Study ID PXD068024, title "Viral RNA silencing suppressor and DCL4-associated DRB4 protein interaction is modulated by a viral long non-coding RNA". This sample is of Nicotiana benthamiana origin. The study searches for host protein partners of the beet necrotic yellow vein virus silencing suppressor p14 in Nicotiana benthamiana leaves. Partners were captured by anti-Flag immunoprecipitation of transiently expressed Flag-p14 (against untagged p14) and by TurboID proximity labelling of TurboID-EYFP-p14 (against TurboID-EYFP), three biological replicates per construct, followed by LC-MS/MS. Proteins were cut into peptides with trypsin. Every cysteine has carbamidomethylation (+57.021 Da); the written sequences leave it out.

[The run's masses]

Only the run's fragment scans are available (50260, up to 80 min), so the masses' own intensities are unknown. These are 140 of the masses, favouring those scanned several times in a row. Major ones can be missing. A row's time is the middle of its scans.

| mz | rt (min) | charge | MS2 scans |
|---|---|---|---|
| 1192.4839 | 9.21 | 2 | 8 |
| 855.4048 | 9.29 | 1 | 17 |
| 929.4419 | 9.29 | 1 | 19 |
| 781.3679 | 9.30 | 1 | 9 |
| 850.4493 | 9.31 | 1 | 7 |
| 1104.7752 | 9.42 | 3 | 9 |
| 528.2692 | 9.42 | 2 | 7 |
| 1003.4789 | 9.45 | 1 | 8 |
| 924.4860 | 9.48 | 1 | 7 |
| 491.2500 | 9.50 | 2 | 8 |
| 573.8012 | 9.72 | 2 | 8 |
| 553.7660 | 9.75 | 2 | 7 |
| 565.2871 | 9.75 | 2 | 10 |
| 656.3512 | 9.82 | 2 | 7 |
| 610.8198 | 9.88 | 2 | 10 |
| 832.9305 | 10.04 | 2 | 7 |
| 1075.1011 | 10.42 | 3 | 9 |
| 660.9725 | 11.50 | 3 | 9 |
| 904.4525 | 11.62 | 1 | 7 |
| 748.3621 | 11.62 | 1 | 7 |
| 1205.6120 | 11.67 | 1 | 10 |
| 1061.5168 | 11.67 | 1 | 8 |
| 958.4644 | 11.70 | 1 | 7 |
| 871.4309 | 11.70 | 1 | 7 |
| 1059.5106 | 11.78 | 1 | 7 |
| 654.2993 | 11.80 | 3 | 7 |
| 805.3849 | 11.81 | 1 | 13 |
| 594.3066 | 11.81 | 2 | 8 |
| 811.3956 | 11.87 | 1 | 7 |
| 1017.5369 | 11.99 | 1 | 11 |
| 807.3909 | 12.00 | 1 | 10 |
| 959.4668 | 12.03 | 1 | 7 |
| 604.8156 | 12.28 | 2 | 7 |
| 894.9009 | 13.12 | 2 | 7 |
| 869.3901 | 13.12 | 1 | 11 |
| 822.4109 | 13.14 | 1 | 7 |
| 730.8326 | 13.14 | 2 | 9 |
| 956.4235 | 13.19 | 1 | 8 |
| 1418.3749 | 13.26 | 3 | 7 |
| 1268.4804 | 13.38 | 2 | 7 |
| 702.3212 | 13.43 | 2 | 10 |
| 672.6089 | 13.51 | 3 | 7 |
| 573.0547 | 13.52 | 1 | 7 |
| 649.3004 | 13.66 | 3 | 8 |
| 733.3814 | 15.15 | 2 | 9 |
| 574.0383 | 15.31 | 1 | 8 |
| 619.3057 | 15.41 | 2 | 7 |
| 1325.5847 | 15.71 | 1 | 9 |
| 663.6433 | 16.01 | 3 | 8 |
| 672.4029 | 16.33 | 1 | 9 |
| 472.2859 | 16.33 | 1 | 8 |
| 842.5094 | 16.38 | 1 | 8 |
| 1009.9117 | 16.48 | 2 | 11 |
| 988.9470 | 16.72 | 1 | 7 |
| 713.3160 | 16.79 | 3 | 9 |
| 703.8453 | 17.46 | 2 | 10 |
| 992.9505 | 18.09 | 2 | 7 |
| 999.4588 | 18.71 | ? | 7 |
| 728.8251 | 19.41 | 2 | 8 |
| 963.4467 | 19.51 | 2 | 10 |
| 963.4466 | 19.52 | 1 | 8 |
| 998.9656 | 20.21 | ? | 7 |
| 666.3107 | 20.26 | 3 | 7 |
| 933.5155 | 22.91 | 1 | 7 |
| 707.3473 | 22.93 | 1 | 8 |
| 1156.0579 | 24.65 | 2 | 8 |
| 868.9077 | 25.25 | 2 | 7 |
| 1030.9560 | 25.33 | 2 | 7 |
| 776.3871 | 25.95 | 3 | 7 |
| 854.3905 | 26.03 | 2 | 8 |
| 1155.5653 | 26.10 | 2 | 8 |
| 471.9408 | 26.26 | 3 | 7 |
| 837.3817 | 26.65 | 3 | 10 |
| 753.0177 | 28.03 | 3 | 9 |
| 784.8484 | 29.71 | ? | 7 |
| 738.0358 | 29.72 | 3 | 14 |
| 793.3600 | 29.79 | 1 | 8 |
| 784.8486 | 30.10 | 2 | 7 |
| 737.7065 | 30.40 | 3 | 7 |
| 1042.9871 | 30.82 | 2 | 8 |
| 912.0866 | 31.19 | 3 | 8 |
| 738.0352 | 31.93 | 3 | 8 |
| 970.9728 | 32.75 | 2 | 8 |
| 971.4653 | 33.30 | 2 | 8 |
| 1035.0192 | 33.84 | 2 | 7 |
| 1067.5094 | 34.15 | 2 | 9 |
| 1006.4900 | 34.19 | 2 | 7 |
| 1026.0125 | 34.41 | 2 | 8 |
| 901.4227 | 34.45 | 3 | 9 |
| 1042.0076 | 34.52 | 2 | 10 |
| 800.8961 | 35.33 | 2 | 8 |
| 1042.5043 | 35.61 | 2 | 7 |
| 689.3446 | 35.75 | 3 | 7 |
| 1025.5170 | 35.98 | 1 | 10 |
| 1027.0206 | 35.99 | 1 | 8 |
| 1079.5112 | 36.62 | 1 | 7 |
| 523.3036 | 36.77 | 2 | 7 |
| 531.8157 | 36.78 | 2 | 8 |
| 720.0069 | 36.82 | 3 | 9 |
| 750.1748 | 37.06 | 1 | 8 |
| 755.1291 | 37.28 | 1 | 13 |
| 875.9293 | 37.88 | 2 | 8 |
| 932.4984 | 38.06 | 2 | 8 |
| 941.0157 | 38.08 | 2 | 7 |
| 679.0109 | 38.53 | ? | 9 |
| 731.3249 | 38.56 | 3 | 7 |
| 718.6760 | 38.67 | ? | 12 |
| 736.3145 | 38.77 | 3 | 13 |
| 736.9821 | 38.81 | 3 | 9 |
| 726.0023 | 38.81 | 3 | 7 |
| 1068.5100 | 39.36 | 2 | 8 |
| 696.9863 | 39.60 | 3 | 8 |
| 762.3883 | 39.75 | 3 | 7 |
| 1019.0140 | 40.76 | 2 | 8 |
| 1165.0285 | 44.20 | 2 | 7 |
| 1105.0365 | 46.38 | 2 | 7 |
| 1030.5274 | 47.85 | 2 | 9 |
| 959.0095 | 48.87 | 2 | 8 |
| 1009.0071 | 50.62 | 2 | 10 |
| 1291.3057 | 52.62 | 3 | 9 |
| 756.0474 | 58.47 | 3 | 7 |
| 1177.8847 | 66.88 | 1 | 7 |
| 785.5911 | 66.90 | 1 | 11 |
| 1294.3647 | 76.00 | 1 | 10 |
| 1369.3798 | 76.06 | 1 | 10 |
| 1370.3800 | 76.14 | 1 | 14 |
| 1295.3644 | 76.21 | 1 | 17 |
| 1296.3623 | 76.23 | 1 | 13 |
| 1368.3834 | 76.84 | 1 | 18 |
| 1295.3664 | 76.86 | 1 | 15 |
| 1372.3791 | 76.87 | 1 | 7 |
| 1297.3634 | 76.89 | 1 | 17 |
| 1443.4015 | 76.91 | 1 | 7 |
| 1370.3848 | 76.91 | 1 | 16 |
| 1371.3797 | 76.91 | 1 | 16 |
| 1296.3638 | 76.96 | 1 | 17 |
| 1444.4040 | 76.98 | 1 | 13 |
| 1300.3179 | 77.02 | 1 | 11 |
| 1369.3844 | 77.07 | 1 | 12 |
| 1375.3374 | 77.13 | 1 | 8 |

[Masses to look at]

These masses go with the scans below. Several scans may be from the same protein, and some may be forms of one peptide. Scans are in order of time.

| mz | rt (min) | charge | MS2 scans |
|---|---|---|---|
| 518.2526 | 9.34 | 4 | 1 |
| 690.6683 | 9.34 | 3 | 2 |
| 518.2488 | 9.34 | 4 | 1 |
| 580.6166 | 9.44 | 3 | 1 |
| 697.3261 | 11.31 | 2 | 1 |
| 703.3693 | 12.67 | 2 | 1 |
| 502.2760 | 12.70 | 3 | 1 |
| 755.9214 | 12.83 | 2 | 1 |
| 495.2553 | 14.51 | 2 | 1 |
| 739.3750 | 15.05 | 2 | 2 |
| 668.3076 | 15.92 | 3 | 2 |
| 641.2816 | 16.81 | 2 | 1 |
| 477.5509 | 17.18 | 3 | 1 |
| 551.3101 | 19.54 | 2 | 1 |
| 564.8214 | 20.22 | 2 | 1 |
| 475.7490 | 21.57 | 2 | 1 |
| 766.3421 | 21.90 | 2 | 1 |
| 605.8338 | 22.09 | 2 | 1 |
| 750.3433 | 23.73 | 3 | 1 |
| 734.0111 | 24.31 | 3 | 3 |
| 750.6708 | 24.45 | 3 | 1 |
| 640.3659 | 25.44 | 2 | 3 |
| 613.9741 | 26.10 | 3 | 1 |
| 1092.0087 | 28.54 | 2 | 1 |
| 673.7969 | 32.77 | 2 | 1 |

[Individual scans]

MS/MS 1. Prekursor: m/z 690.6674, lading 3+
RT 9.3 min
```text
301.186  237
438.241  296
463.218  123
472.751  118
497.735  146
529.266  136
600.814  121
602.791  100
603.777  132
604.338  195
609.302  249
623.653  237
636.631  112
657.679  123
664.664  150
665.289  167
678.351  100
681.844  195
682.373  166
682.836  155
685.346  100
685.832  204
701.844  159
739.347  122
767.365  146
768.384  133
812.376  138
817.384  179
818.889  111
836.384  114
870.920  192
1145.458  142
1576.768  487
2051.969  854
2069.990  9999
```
Likeliest peptide: SDKYVDRQPDVVDDHPGK (90%)
Protein: a variant or close relative of peptidylprolyl isomerase (LOC104232120, A0A1U7WUE8, Nicotiana sylvestris)
Matched peaks:
| m/z | ion |
|---|---|
| 301.186 | y(3) |
| 438.241 | y(4) |
| 602.791 | b(10)^2+ |
| 681.844 | y(12)^2+ |
| 701.844 | b(12)^2+ |
| 739.347 | y(13)^2+ |
| 767.365 | y(7) |
| 1576.768 | y(14) |
| 2069.990 | precursor |

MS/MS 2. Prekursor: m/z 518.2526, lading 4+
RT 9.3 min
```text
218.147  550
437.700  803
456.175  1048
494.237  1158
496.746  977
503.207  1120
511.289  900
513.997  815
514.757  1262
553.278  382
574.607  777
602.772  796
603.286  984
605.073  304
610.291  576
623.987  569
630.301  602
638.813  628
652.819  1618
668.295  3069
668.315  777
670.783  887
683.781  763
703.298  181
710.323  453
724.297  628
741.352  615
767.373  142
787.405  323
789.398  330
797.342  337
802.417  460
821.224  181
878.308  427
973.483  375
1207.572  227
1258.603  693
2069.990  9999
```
Likeliest peptide: SDKYVDRQPDVVDDHPGK (90%)
Protein: a variant or close relative of peptidylprolyl isomerase (LOC104232120, A0A1U7WUE8, Nicotiana sylvestris)
Matched peaks:
| m/z | ion |
|---|---|
| 496.746 | b(8)^2+ |
| 513.997 | precursor-NH3^4+ |
| 553.278 | y(5) |
| 602.772 | b(10)^2+ |
| 668.295 | y(6) |
| 767.373 | y(7) |
| 2069.990 | precursor |

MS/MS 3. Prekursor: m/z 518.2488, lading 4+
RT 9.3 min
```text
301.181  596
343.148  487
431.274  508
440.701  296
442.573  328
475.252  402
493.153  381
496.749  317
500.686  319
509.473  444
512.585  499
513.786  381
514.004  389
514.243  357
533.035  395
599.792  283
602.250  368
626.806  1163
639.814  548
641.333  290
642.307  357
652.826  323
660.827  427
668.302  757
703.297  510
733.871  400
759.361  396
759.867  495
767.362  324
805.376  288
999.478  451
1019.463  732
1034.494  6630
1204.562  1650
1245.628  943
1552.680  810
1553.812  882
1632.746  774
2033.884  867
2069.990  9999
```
Same precursor as scan 2 and at about the same time. Recurring here: that scan's b(8)^2+, y(6) and y(7).
Likeliest peptide: SDKYVDRQPDVVDDHPGK (90%)
Protein: a variant or close relative of peptidylprolyl isomerase (LOC104232120, A0A1U7WUE8, Nicotiana sylvestris)
Matched peaks:
| m/z | ion |
|---|---|
| 496.749 | b(8)^2+ |
| 514.004 | precursor-NH3^4+ |
| 668.302 | y(6) |
| 759.361 | b(13)^2+ |
| 759.867 | b(13)^2+ isotope |
| 767.362 | y(7) |
| 1204.562 | b(10) |
| 1632.746 | b(14) |
| 2069.990 | precursor |

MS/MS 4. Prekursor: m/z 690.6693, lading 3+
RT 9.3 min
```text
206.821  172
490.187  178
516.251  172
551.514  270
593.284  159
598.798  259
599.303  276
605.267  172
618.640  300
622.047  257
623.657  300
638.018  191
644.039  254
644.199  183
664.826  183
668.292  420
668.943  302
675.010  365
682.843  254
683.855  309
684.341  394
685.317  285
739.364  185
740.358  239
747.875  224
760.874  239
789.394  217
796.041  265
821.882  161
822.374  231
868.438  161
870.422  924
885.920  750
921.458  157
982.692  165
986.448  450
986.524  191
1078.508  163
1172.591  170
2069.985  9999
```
Likeliest peptide: SDKYVDRQPDVVDDHPGK (60%); or anything else (40%)
Protein: a variant or close relative of peptidylprolyl isomerase (LOC104232120, A0A1U7WUE8, Nicotiana sylvestris), if the peptide is right
Matched peaks:
| m/z | ion |
|---|---|
| 593.284 | b(5) |
| 668.292 | y(6) |
| 739.364 | y(13)^2+ |
| 870.422 | y(15)^2+ |
| 1078.508 | y(10) |
| 2069.985 | precursor |

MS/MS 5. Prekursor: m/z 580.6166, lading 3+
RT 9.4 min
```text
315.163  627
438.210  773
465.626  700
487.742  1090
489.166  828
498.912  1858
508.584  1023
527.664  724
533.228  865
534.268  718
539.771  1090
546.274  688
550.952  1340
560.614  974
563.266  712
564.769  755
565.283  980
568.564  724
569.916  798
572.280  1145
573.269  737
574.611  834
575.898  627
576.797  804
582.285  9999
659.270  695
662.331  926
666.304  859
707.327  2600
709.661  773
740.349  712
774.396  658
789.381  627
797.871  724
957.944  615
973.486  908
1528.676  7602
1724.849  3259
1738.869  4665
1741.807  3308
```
Likeliest peptide: YVDRQPDVVDDHPGK (50%); or anything else (50%)
Protein: a variant or close relative of peptidylprolyl isomerase (LOC104232120, A0A1U7WUE8, Nicotiana sylvestris), if the peptide is right
Matched peaks:
| m/z | ion |
|---|---|
| 534.268 | b(4) |
| 539.771 | y(10)^2+ |
| 574.611 | precursor-H2O^3+ |
| 662.331 | b(5) |
| 973.486 | b(8) |

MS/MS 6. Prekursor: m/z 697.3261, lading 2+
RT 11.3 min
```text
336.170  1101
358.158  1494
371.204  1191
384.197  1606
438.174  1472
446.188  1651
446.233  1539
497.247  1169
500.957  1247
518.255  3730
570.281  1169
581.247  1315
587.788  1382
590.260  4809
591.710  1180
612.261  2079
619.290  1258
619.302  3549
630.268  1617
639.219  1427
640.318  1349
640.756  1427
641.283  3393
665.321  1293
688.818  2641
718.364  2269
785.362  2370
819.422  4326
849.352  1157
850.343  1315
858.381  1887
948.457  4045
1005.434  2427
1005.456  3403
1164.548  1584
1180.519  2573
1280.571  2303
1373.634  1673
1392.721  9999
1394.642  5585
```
Likeliest peptide: ITSSGVM[Oxidation]YNSYR (90%)
Protein: Uncharacterized protein LOC104239698 isoform X1 (LOC104239698, A0A1U7Y0E6, Nicotiana sylvestris)
Matched peaks:
| m/z | ion |
|---|---|
| 446.233 | b(5) |
| 581.247 | y(10)-H2O^2+ |
| 590.260 | y(10)^2+ |
| 688.818 | precursor-NH3^2+ |
| 785.362 | y(6)-CH4SO |
| 849.352 | y(6) |
| 1005.456 | y(8) |
| 1280.571 | y(11) |

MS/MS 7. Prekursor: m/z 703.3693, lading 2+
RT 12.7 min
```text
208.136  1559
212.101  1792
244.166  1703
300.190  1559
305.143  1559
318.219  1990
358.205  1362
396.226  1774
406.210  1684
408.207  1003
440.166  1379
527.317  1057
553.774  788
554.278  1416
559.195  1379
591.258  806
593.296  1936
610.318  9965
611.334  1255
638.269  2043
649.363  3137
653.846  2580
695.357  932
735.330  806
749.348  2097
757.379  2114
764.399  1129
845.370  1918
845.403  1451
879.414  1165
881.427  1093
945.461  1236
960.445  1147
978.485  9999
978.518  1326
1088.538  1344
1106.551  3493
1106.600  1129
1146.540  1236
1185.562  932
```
Likeliest peptide: SVIQVDDYKNPK (99%)
Protein: Mitochondrial carnitine/acylcarnitine carrier-like protein (LOC104211417, A0A1U7VAA3, Nicotiana sylvestris)
Matched peaks:
| m/z | ion |
|---|---|
| 212.101 | internal-NP |
| 244.166 | y(2) |
| 300.190 | b(3) |
| 358.205 | y(3) |
| 406.210 | internal-YKN |
| 527.317 | b(5) |
| 553.774 | y(9)^2+ |
| 610.318 | y(10)^2+ |
| 649.363 | y(5) |
| 757.379 | b(7) |
| 764.399 | y(6) |
| 879.414 | y(7) |
| 978.485 | y(8) |
| 1088.538 | y(9)-H2O |
| 1106.551 | y(9) |

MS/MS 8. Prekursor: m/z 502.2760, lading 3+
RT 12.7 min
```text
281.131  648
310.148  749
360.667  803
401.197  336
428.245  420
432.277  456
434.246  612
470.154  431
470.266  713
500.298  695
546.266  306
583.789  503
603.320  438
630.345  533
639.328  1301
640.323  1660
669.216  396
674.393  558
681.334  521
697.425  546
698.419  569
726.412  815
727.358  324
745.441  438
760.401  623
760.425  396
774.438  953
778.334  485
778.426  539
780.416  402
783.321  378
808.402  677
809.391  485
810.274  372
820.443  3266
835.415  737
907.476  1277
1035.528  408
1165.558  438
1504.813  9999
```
Likeliest peptide: VKIEQVQFKDDR (90%)
Protein: Nucleolar and coiled-body phosphoprotein 1 (LOC104210131, A0A1U7V4T4, Nicotiana sylvestris)
Matched peaks:
| m/z | ion |
|---|---|
| 639.328 | y(10)^2+ |
| 697.425 | b(6) |
| 808.402 | y(6) |
| 907.476 | y(7) |
| 1035.528 | y(8) |
| 1504.813 | precursor |

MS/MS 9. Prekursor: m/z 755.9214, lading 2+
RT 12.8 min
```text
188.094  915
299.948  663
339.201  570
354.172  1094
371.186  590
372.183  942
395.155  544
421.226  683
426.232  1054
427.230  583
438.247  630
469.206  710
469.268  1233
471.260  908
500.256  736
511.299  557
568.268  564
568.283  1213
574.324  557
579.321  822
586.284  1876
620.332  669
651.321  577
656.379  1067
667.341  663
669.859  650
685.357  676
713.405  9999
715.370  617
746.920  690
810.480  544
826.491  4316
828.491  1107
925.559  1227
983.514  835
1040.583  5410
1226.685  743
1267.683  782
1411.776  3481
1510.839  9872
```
Likeliest peptide: unknown

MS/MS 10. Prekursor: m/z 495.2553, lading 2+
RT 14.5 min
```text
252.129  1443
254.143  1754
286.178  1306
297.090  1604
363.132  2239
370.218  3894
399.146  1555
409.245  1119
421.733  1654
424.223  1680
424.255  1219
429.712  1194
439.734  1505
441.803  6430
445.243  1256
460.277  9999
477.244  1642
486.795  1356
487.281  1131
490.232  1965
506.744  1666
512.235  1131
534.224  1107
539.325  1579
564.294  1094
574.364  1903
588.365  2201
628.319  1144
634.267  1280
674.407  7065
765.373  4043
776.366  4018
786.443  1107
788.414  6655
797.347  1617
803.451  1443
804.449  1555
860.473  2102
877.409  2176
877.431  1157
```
Likeliest peptide: unidentified

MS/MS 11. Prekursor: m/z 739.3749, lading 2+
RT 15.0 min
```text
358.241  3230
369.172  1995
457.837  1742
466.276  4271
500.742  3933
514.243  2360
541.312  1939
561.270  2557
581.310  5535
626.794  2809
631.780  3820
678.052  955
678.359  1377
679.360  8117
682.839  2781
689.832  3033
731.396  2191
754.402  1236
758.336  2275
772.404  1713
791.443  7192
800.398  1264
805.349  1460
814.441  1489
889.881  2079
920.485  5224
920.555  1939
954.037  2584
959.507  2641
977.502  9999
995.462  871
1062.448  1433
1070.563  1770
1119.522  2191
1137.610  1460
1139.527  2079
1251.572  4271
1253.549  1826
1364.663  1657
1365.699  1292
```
Likeliest peptide: IINCGELPDYKR (99%)
Protein: peptidylprolyl isomerase (LOC104232120, A0A1U7WUE8, Nicotiana sylvestris)
Matched peaks:
| m/z | ion |
|---|---|
| 466.276 | y(3) |
| 581.310 | y(4) |
| 678.359 | y(5) |
| 682.839 | y(11)^2+ |
| 772.404 | a(7) |
| 791.443 | y(6) |
| 800.398 | b(7) |
| 920.485 | y(7) |
| 959.507 | y(8)-H2O |
| 977.502 | y(8) |
| 995.462 | b(9)-NH3 |
| 1119.522 | y(9)-H2O |
| 1251.572 | y(10) |
| 1364.663 | y(11) |

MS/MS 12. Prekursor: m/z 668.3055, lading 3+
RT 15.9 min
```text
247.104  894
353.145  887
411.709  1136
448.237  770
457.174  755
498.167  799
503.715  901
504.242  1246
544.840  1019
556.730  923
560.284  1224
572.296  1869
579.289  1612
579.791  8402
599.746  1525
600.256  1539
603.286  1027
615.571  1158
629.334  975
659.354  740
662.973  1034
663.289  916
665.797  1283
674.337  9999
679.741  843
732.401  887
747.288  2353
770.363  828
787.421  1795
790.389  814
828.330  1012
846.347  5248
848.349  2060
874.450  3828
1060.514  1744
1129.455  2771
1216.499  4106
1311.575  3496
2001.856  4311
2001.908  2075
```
Likeliest peptide: SEDKN[Deamidated]GDVPDASLPESVDK (80%); or anything else (20%)
Protein: Nucleolar and coiled-body phosphoprotein 1 (LOC104210131, A0A1U7V4T4, Nicotiana sylvestris), if the peptide is right
Matched peaks:
| m/z | ion |
|---|---|
| 448.237 | y(4) |
| 556.730 | b(11)-NH3^2+ |
| 579.289 | y(11)^2+ |
| 599.746 | b(12)-H2O^2+ |
| 674.337 | y(6) |
| 747.288 | b(7) |
| 787.421 | y(7) |
| 828.330 | b(8)-H2O |
| 846.347 | b(8) |
| 874.450 | y(8) |
| 1060.514 | y(10) |
| 1129.455 | b(11) |
| 1216.499 | b(12) |
| 1311.575 | b(13)-H2O |

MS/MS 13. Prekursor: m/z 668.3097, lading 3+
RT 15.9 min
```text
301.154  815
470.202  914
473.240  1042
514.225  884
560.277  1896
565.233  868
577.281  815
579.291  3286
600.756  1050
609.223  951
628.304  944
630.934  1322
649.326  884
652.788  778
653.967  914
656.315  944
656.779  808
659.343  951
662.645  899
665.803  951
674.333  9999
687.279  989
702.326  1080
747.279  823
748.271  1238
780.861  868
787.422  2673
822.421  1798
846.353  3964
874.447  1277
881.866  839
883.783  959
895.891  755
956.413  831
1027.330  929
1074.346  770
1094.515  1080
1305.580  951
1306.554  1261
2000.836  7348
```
Likeliest peptide: SEDKN[Deamidated]GDVPDASLPESVDK (80%); or anything else (20%)
Protein: Nucleolar and coiled-body phosphoprotein 1 (LOC104210131, A0A1U7V4T4, Nicotiana sylvestris), if the peptide is right
Matched peaks:
| m/z | ion |
|---|---|
| 473.240 | y(9)^2+ |
| 565.233 | b(11)^2+ |
| 577.281 | y(5) |
| 579.291 | y(11)^2+ |
| 656.315 | y(6)-H2O |
| 656.779 | b(13)-NH3^2+ |
| 674.333 | y(6) |
| 747.279 | b(7) |
| 787.422 | y(7) |
| 846.353 | b(8) |
| 874.447 | y(8) |

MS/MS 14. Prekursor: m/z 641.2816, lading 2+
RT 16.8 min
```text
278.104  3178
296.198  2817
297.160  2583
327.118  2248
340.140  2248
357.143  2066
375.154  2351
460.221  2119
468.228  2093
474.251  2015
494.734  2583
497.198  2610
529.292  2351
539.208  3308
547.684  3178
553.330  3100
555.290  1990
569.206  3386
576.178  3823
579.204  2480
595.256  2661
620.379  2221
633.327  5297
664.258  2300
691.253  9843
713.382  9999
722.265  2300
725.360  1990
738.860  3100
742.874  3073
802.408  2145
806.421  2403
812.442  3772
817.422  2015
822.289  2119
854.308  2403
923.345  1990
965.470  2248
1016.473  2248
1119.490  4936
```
Likeliest peptide: AGLVSYGDGSPDSG (90%)
Protein: peptidylprolyl isomerase (LOC104232120, A0A1U7WUE8, Nicotiana sylvestris)
Matched peaks:
| m/z | ion |
|---|---|
| 357.143 | y(4)-H2O |
| 375.154 | y(4) |
| 691.253 | y(8) |
| 854.308 | y(9) |
| 923.345 | y(10)-H2O |
| 1119.490 | b(12) |

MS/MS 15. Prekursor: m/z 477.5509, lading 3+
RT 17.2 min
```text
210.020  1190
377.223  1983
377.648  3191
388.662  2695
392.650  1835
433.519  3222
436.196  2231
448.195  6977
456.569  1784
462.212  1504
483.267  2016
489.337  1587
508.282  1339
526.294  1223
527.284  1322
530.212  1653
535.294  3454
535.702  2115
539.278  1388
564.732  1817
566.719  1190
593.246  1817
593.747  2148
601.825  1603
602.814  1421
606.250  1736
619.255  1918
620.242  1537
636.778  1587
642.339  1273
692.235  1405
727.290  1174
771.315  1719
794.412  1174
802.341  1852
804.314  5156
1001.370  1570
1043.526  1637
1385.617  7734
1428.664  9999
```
Likeliest peptide: no reliable match

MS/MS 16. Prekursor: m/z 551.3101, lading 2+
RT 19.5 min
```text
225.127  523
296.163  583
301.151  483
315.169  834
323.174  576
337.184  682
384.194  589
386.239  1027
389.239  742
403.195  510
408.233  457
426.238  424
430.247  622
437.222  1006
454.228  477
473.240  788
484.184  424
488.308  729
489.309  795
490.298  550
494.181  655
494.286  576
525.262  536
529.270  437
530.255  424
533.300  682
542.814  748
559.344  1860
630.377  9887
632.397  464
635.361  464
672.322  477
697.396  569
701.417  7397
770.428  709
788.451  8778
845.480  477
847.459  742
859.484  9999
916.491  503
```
Likeliest peptide: ELASAAAVELK (99%)
Protein: Centromere-associated protein E-like isoform X1 (LOC104232585, A0A1U7WW31, Nicotiana sylvestris)
Matched peaks:
| m/z | ion |
|---|---|
| 296.163 | b(3)-H2O |
| 301.151 | internal-ASAA |
| 389.239 | y(3) |
| 430.247 | y(9)^2+ |
| 454.228 | b(5)-H2O |
| 488.308 | y(4) |
| 525.262 | b(6)-H2O |
| 559.344 | y(5) |
| 630.377 | y(6) |
| 701.417 | y(7) |
| 788.451 | y(8) |
| 859.484 | y(9) |

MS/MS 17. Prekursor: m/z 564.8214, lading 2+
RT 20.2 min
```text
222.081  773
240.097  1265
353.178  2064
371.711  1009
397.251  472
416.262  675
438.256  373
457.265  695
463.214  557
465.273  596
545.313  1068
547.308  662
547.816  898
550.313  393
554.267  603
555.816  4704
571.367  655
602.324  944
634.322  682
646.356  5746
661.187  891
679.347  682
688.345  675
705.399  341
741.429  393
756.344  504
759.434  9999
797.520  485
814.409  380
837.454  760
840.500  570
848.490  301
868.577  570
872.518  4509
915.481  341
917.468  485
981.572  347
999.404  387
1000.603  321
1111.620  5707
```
Likeliest peptide: QQILTELQR (99%)
Protein: Uncharacterized protein LOC104239698 isoform X1 (LOC104239698, A0A1U7Y0E6, Nicotiana sylvestris)
Matched peaks:
| m/z | ion |
|---|---|
| 240.097 | b(2)-NH3 |
| 353.178 | b(3)-NH3 |
| 371.711 | y(6)-NH3^2+ |
| 416.262 | y(3) |
| 457.265 | internal-ILTE |
| 465.273 | b(4)-H2O |
| 545.313 | y(4) |
| 555.816 | precursor-H2O^2+ |
| 646.356 | y(5) |
| 741.429 | y(6)-H2O |
| 759.434 | y(6) |
| 872.518 | y(7) |

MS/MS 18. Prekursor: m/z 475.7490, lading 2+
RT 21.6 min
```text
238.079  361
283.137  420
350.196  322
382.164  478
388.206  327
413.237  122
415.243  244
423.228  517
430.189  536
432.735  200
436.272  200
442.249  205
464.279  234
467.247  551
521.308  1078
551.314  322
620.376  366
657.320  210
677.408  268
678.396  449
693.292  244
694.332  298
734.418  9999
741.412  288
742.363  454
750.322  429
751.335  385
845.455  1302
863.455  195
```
Likeliest peptide: SEGGVGGLFK (99%)
Protein: Mitochondrial carnitine/acylcarnitine carrier-like protein (LOC104211417, A0A1U7VAA3, Nicotiana sylvestris)
Matched peaks:
| m/z | ion |
|---|---|
| 423.228 | y(9)-H2O^2+ |
| 430.189 | b(5) |
| 464.279 | y(4) |
| 521.308 | y(5) |
| 620.376 | y(6) |
| 657.320 | b(8) |
| 677.408 | y(7) |
| 734.418 | y(8) |
| 845.455 | y(9)-H2O |
| 863.455 | y(9) |

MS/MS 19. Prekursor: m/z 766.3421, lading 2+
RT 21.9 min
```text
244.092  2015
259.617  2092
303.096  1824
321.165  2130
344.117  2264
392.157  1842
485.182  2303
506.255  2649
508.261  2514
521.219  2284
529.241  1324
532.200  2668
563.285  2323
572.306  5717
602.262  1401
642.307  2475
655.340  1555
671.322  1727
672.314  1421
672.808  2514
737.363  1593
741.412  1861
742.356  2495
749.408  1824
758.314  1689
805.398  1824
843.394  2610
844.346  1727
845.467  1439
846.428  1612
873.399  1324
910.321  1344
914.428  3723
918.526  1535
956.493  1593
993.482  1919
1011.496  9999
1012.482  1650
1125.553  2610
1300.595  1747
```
Likeliest peptide: NEYNPATAYAFDR (99%)
Protein: Centromere-associated protein E-like isoform X1 (LOC104232585, A0A1U7WW31, Nicotiana sylvestris)
Matched peaks:
| m/z | ion |
|---|---|
| 244.092 | b(2) |
| 506.255 | y(9)^2+ |
| 508.261 | y(4) |
| 671.322 | y(5) |
| 742.356 | y(6) |
| 843.394 | y(7) |
| 844.346 | b(8)-NH3 |
| 914.428 | y(8) |
| 993.482 | y(9)-H2O |
| 1011.496 | y(9) |
| 1125.553 | y(10) |

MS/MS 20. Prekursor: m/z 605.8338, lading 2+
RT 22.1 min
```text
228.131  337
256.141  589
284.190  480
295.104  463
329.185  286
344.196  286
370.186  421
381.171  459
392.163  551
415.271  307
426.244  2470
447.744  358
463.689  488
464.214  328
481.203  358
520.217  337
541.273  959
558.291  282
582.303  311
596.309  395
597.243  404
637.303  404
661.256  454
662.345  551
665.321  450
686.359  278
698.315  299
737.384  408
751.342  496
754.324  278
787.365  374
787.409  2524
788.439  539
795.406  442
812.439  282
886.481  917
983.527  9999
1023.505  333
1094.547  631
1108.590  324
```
Likeliest peptide: VQPVFVDPGPR (99%)
Protein: Activating signal cointegrator 1 (LOC104222500, A0A1U7W0B5, Nicotiana sylvestris)
Matched peaks:
| m/z | ion |
|---|---|
| 228.131 | b(2) |
| 344.196 | internal-PVF |
| 426.244 | y(4) |
| 541.273 | y(5) |
| 558.291 | internal-PVFVD |
| 787.409 | y(7) |
| 886.481 | y(8) |
| 983.527 | y(9) |
| 1094.547 | y(10)-NH3 |

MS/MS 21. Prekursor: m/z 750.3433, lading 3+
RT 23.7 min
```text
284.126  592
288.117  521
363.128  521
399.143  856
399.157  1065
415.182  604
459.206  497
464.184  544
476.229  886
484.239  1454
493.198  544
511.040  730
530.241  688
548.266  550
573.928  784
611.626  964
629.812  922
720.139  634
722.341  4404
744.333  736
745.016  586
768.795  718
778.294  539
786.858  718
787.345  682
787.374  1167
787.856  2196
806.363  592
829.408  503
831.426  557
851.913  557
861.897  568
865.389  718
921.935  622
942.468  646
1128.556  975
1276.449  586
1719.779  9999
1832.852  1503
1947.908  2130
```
Likeliest peptide: EATDIFEGEEADLPKENGER (90%)
Protein: peptidylprolyl isomerase (LOC104232120, A0A1U7WUE8, Nicotiana sylvestris)
Matched peaks:
| m/z | ion |
|---|---|
| 284.126 | b(3)-H2O |
| 288.117 | internal-ATD |
| 399.157 | b(4)-H2O |
| 530.241 | b(5) |
| 722.341 | y(13)^2+ |
| 744.333 | precursor-H2O^3+ |
| 786.858 | y(14)^2+ |
| 806.363 | b(7) |
| 829.408 | y(7) |
| 1128.556 | y(10) |
| 1719.779 | y(15) |
| 1832.852 | y(16) |
| 1947.908 | y(17) |

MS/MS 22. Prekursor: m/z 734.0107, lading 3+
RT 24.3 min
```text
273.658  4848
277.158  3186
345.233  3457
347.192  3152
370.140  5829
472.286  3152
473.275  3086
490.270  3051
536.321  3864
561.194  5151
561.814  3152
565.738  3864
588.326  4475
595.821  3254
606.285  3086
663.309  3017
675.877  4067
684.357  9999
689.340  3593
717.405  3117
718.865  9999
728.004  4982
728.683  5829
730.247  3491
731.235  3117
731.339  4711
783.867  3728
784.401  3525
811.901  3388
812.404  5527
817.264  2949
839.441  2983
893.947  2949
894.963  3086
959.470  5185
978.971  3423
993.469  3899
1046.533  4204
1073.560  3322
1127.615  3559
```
Likeliest peptide: QDGNYGESIYGGKFPDEVPK (90%)
Protein: peptidylprolyl isomerase (LOC104232120, A0A1U7WUE8, Nicotiana sylvestris)
Matched peaks:
| m/z | ion |
|---|---|
| 472.286 | y(4) |
| 561.194 | b(5)-NH3 |
| 684.357 | y(6) |
| 718.865 | y(13)^2+ |
| 728.004 | precursor-H2O^3+ |
| 811.901 | y(15)^2+ |
| 812.404 | y(15)^2+ isotope |
| 978.971 | y(18)^2+ |
| 1073.560 | y(10) |

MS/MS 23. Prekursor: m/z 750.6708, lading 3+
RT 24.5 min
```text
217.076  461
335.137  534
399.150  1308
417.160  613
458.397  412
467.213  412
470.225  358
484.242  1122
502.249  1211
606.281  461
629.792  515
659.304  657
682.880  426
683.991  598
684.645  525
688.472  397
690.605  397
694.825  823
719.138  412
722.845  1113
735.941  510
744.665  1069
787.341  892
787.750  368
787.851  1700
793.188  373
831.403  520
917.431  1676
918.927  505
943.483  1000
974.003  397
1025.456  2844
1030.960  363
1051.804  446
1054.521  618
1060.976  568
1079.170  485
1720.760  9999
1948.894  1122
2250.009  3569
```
Against scan 21, this peptide measures about 0.98 Da heavier. Shifted by that mass, divided by the ion's charge: that scan's y(13)^2+ to 722.845, y(14)^2+ to 787.341, y(15) to 1720.760, y(17) to 1948.894.
Likeliest peptide: EATDIFEGEEADLPKEN[Deamidated]GER (80%); or anything else (20%)
Protein: peptidylprolyl isomerase (LOC104232120, A0A1U7WUE8, Nicotiana sylvestris), if the peptide is right
Matched peaks:
| m/z | ion |
|---|---|
| 399.150 | b(4)-H2O |
| 417.160 | b(4) |
| 470.225 | internal-PKEN[Deamidated] |
| 629.792 | y(11)^2+ |
| 659.304 | b(6)-H2O |
| 722.845 | y(13)^2+ |
| 744.665 | precursor-H2O^3+ |
| 787.341 | y(14)^2+ |
| 917.431 | y(16)^2+ |
| 943.483 | y(8) |
| 1025.456 | y(18)^2+ |
| 1060.976 | y(19)^2+ |
| 1720.760 | y(15) |
| 1948.894 | y(17) |
| 2250.009 | precursor |

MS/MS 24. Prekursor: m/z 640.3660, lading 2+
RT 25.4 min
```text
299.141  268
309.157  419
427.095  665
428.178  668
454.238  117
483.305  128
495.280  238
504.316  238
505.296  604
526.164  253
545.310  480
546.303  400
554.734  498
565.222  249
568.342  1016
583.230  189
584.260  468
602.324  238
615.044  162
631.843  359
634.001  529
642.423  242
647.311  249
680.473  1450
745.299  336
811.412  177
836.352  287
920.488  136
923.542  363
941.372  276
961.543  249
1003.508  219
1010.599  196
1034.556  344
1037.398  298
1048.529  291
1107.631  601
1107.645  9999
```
Likeliest peptide: TAPSNEPIPIIK (90%)
Protein: Uncharacterized protein LOC104220494 isoform X1 (LOC104220494, A0A1U7VTJ3, Nicotiana sylvestris)
Matched peaks:
| m/z | ion |
|---|---|
| 428.178 | internal-PSNE |
| 545.310 | y(10)-H2O^2+ |
| 583.230 | b(6)-NH3 |
| 631.843 | precursor-NH3^2+ |
| 680.473 | y(6) |
| 923.542 | y(8) |
| 1003.508 | b(10)-NH3 |
| 1010.599 | y(9) |
| 1107.645 | y(10) |

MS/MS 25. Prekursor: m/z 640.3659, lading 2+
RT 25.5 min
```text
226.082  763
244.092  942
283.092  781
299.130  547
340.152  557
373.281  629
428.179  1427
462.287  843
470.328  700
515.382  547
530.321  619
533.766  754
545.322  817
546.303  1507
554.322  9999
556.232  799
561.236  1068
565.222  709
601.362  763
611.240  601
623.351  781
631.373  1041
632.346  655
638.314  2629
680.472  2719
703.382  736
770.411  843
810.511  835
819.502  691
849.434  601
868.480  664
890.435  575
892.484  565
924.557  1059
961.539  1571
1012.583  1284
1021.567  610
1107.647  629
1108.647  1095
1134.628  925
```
Likeliest peptide: TAPSNEPIPIIK (90%)
Protein: Uncharacterized protein LOC104220494 isoform X1 (LOC104220494, A0A1U7VTJ3, Nicotiana sylvestris)
Matched peaks:
| m/z | ion |
|---|---|
| 373.281 | y(3) |
| 428.179 | internal-PSNE |
| 462.287 | y(8)^2+ |
| 470.328 | y(4) |
| 545.322 | y(10)-H2O^2+ |
| 554.322 | y(10)^2+ |
| 631.373 | precursor-H2O^2+ |
| 638.314 | internal-PSNEPI |
| 680.472 | y(6) |
| 890.435 | b(9)-NH3 |
| 1107.647 | y(10) |

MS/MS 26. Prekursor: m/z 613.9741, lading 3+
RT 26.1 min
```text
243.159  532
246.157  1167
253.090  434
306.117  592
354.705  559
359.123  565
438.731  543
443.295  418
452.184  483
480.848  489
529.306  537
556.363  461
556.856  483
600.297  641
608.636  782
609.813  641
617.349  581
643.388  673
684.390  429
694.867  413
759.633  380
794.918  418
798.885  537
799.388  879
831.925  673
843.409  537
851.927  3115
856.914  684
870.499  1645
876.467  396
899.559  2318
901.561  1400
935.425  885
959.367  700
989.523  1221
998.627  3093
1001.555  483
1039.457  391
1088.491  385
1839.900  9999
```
Likeliest peptide: HDAQGLLSMAIADRDAR (90%)
Protein: peptidylprolyl isomerase (LOC104232120, A0A1U7WUE8, Nicotiana sylvestris)
Matched peaks:
| m/z | ion |
|---|---|
| 246.157 | y(2) |
| 253.090 | b(2) |
| 306.117 | b(3)-H2O |
| 452.184 | b(4) |
| 609.813 | y(11)^2+ |
| 694.867 | y(13)^2+ |
| 799.388 | y(7)-NH3 |
| 843.409 | y(16)-NH3^2+ |
| 851.927 | y(16)^2+ |
| 935.425 | b(9)-H2O |
| 1088.491 | y(10)-NH3 |
| 1839.900 | precursor |

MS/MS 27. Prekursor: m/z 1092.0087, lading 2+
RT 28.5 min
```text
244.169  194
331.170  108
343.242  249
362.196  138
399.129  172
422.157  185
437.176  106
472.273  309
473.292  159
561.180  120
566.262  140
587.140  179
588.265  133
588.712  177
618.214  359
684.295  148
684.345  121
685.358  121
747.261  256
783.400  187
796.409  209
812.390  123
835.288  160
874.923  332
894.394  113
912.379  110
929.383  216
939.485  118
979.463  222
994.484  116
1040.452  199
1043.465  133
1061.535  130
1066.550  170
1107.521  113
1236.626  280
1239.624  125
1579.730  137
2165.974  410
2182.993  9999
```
Likeliest peptide: [Gln->pyro-Glu]-QDGNYGESIYGGKFPDEVPK (90%)
Protein: peptidylprolyl isomerase (LOC104232120, A0A1U7WUE8, Nicotiana sylvestris)
Matched peaks:
| m/z | ion |
|---|---|
| 244.169 | y(2) |
| 472.273 | y(4) |
| 618.214 | b(6) |
| 684.345 | y(6) |
| 747.261 | b(7) |
| 783.400 | y(14)^2+ |
| 912.379 | b(17)-NH3^2+ |
| 1236.626 | y(11) |
| 2182.993 | precursor |

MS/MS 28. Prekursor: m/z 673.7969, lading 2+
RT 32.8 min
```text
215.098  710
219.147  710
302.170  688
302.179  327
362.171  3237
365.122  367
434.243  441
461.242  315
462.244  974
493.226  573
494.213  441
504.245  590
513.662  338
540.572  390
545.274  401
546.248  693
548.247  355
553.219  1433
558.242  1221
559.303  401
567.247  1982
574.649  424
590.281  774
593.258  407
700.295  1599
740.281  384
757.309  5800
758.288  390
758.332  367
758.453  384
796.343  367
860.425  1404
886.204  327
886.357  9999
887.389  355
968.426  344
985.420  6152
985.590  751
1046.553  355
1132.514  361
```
Likeliest peptide: DVFVEGFCMSR (99%)
Protein: Protein EXORDIUM-like 2 (LOC104213159, A0A1U7V7E4, Nicotiana sylvestris)
Matched peaks:
| m/z | ion |
|---|---|
| 362.171 | b(3) |
| 461.242 | b(4) |
| 553.219 | y(4) |
| 558.242 | y(9)-NH3^2+ |
| 590.281 | b(5) |
| 700.295 | y(5) |
| 740.281 | y(6)-NH3 |
| 757.309 | y(6) |
| 886.357 | y(7) |
| 985.420 | y(8) |
| 1132.514 | y(9) |

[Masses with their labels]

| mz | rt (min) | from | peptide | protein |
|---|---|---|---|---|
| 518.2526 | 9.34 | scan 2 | SDKYVDRQPDVVDDHPGK | a variant or close relative of peptidylprolyl isomerase (A0A1U7WUE8) |
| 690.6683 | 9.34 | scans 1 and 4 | SDKYVDRQPDVVDDHPGK | a variant or close relative of peptidylprolyl isomerase (A0A1U7WUE8) |
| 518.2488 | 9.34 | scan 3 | SDKYVDRQPDVVDDHPGK | a variant or close relative of peptidylprolyl isomerase (A0A1U7WUE8) |
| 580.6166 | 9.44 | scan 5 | YVDRQPDVVDDHPGK (only a guess) | a variant or close relative of peptidylprolyl isomerase (A0A1U7WUE8), if the peptide is right |
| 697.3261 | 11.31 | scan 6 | ITSSGVM[Oxidation]YNSYR | Uncharacterized protein LOC104239698 isoform X1 (A0A1U7Y0E6) |
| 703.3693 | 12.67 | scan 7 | SVIQVDDYKNPK | Mitochondrial carnitine/acylcarnitine carrier-like protein (A0A1U7VAA3) |
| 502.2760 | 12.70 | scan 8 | VKIEQVQFKDDR | Nucleolar and coiled-body phosphoprotein 1 (A0A1U7V4T4) |
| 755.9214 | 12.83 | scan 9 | unlabelled | - |
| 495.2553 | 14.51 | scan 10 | unlabelled | - |
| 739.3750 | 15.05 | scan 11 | IINCGELPDYKR | peptidylprolyl isomerase (A0A1U7WUE8) |
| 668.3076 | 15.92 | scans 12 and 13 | SEDKN[Deamidated]GDVPDASLPESVDK (uncertain) | Nucleolar and coiled-body phosphoprotein 1 (A0A1U7V4T4), if the peptide is right |
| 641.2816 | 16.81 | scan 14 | AGLVSYGDGSPDSG | peptidylprolyl isomerase (A0A1U7WUE8) |
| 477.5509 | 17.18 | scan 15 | unlabelled | - |
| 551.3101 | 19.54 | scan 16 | ELASAAAVELK | Centromere-associated protein E-like isoform X1 (A0A1U7WW31) |
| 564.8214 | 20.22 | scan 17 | QQILTELQR | Uncharacterized protein LOC104239698 isoform X1 (A0A1U7Y0E6) |
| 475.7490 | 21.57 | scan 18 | SEGGVGGLFK | Mitochondrial carnitine/acylcarnitine carrier-like protein (A0A1U7VAA3) |
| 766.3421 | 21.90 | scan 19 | NEYNPATAYAFDR | Centromere-associated protein E-like isoform X1 (A0A1U7WW31) |
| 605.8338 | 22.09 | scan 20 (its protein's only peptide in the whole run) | VQPVFVDPGPR | Activating signal cointegrator 1 (A0A1U7W0B5) (rests on one peptide) |
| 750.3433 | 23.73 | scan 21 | EATDIFEGEEADLPKENGER | peptidylprolyl isomerase (A0A1U7WUE8) |
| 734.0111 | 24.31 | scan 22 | QDGNYGESIYGGKFPDEVPK | peptidylprolyl isomerase (A0A1U7WUE8) |
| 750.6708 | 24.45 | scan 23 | EATDIFEGEEADLPKEN[Deamidated]GER (uncertain) | peptidylprolyl isomerase (A0A1U7WUE8), if the peptide is right |
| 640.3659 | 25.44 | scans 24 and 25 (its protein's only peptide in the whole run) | TAPSNEPIPIIK | Uncharacterized protein LOC104220494 isoform X1 (A0A1U7VTJ3) (rests on one peptide) |
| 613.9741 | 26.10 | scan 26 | HDAQGLLSMAIADRDAR | peptidylprolyl isomerase (A0A1U7WUE8) |
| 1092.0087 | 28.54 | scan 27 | [Gln->pyro-Glu]-QDGNYGESIYGGKFPDEVPK | peptidylprolyl isomerase (A0A1U7WUE8) |
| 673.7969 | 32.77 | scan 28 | DVFVEGFCMSR | Protein EXORDIUM-like 2 (A0A1U7V7E4) |

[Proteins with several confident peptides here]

- Scans 1, 2, 3, 11, 14, 21, 22, 26 and 27: 6 peptides of peptidylprolyl isomerase (LOC104232120, A0A1U7WUE8, Nicotiana sylvestris) or of its close relatives. Scans 4, 5 and 23 may belong here too.
- Scans 6 and 17: 2 peptides of Uncharacterized protein LOC104239698 isoform X1 (LOC104239698, A0A1U7Y0E6, Nicotiana sylvestris). These scans cover residues 355-366 and 950-958 of its 1566 residues.
- Scans 7 and 18: 2 peptides of Mitochondrial carnitine/acylcarnitine carrier-like protein (LOC104211417, A0A1U7VAA3, Nicotiana sylvestris). These scans cover residues 163-172 and 236-247 of its 297 residues.
- Scans 16 and 19: 2 peptides of Centromere-associated protein E-like isoform X1 (LOC104232585, A0A1U7WW31, Nicotiana sylvestris). These scans cover residues 137-149 and 802-812 of its 1083 residues.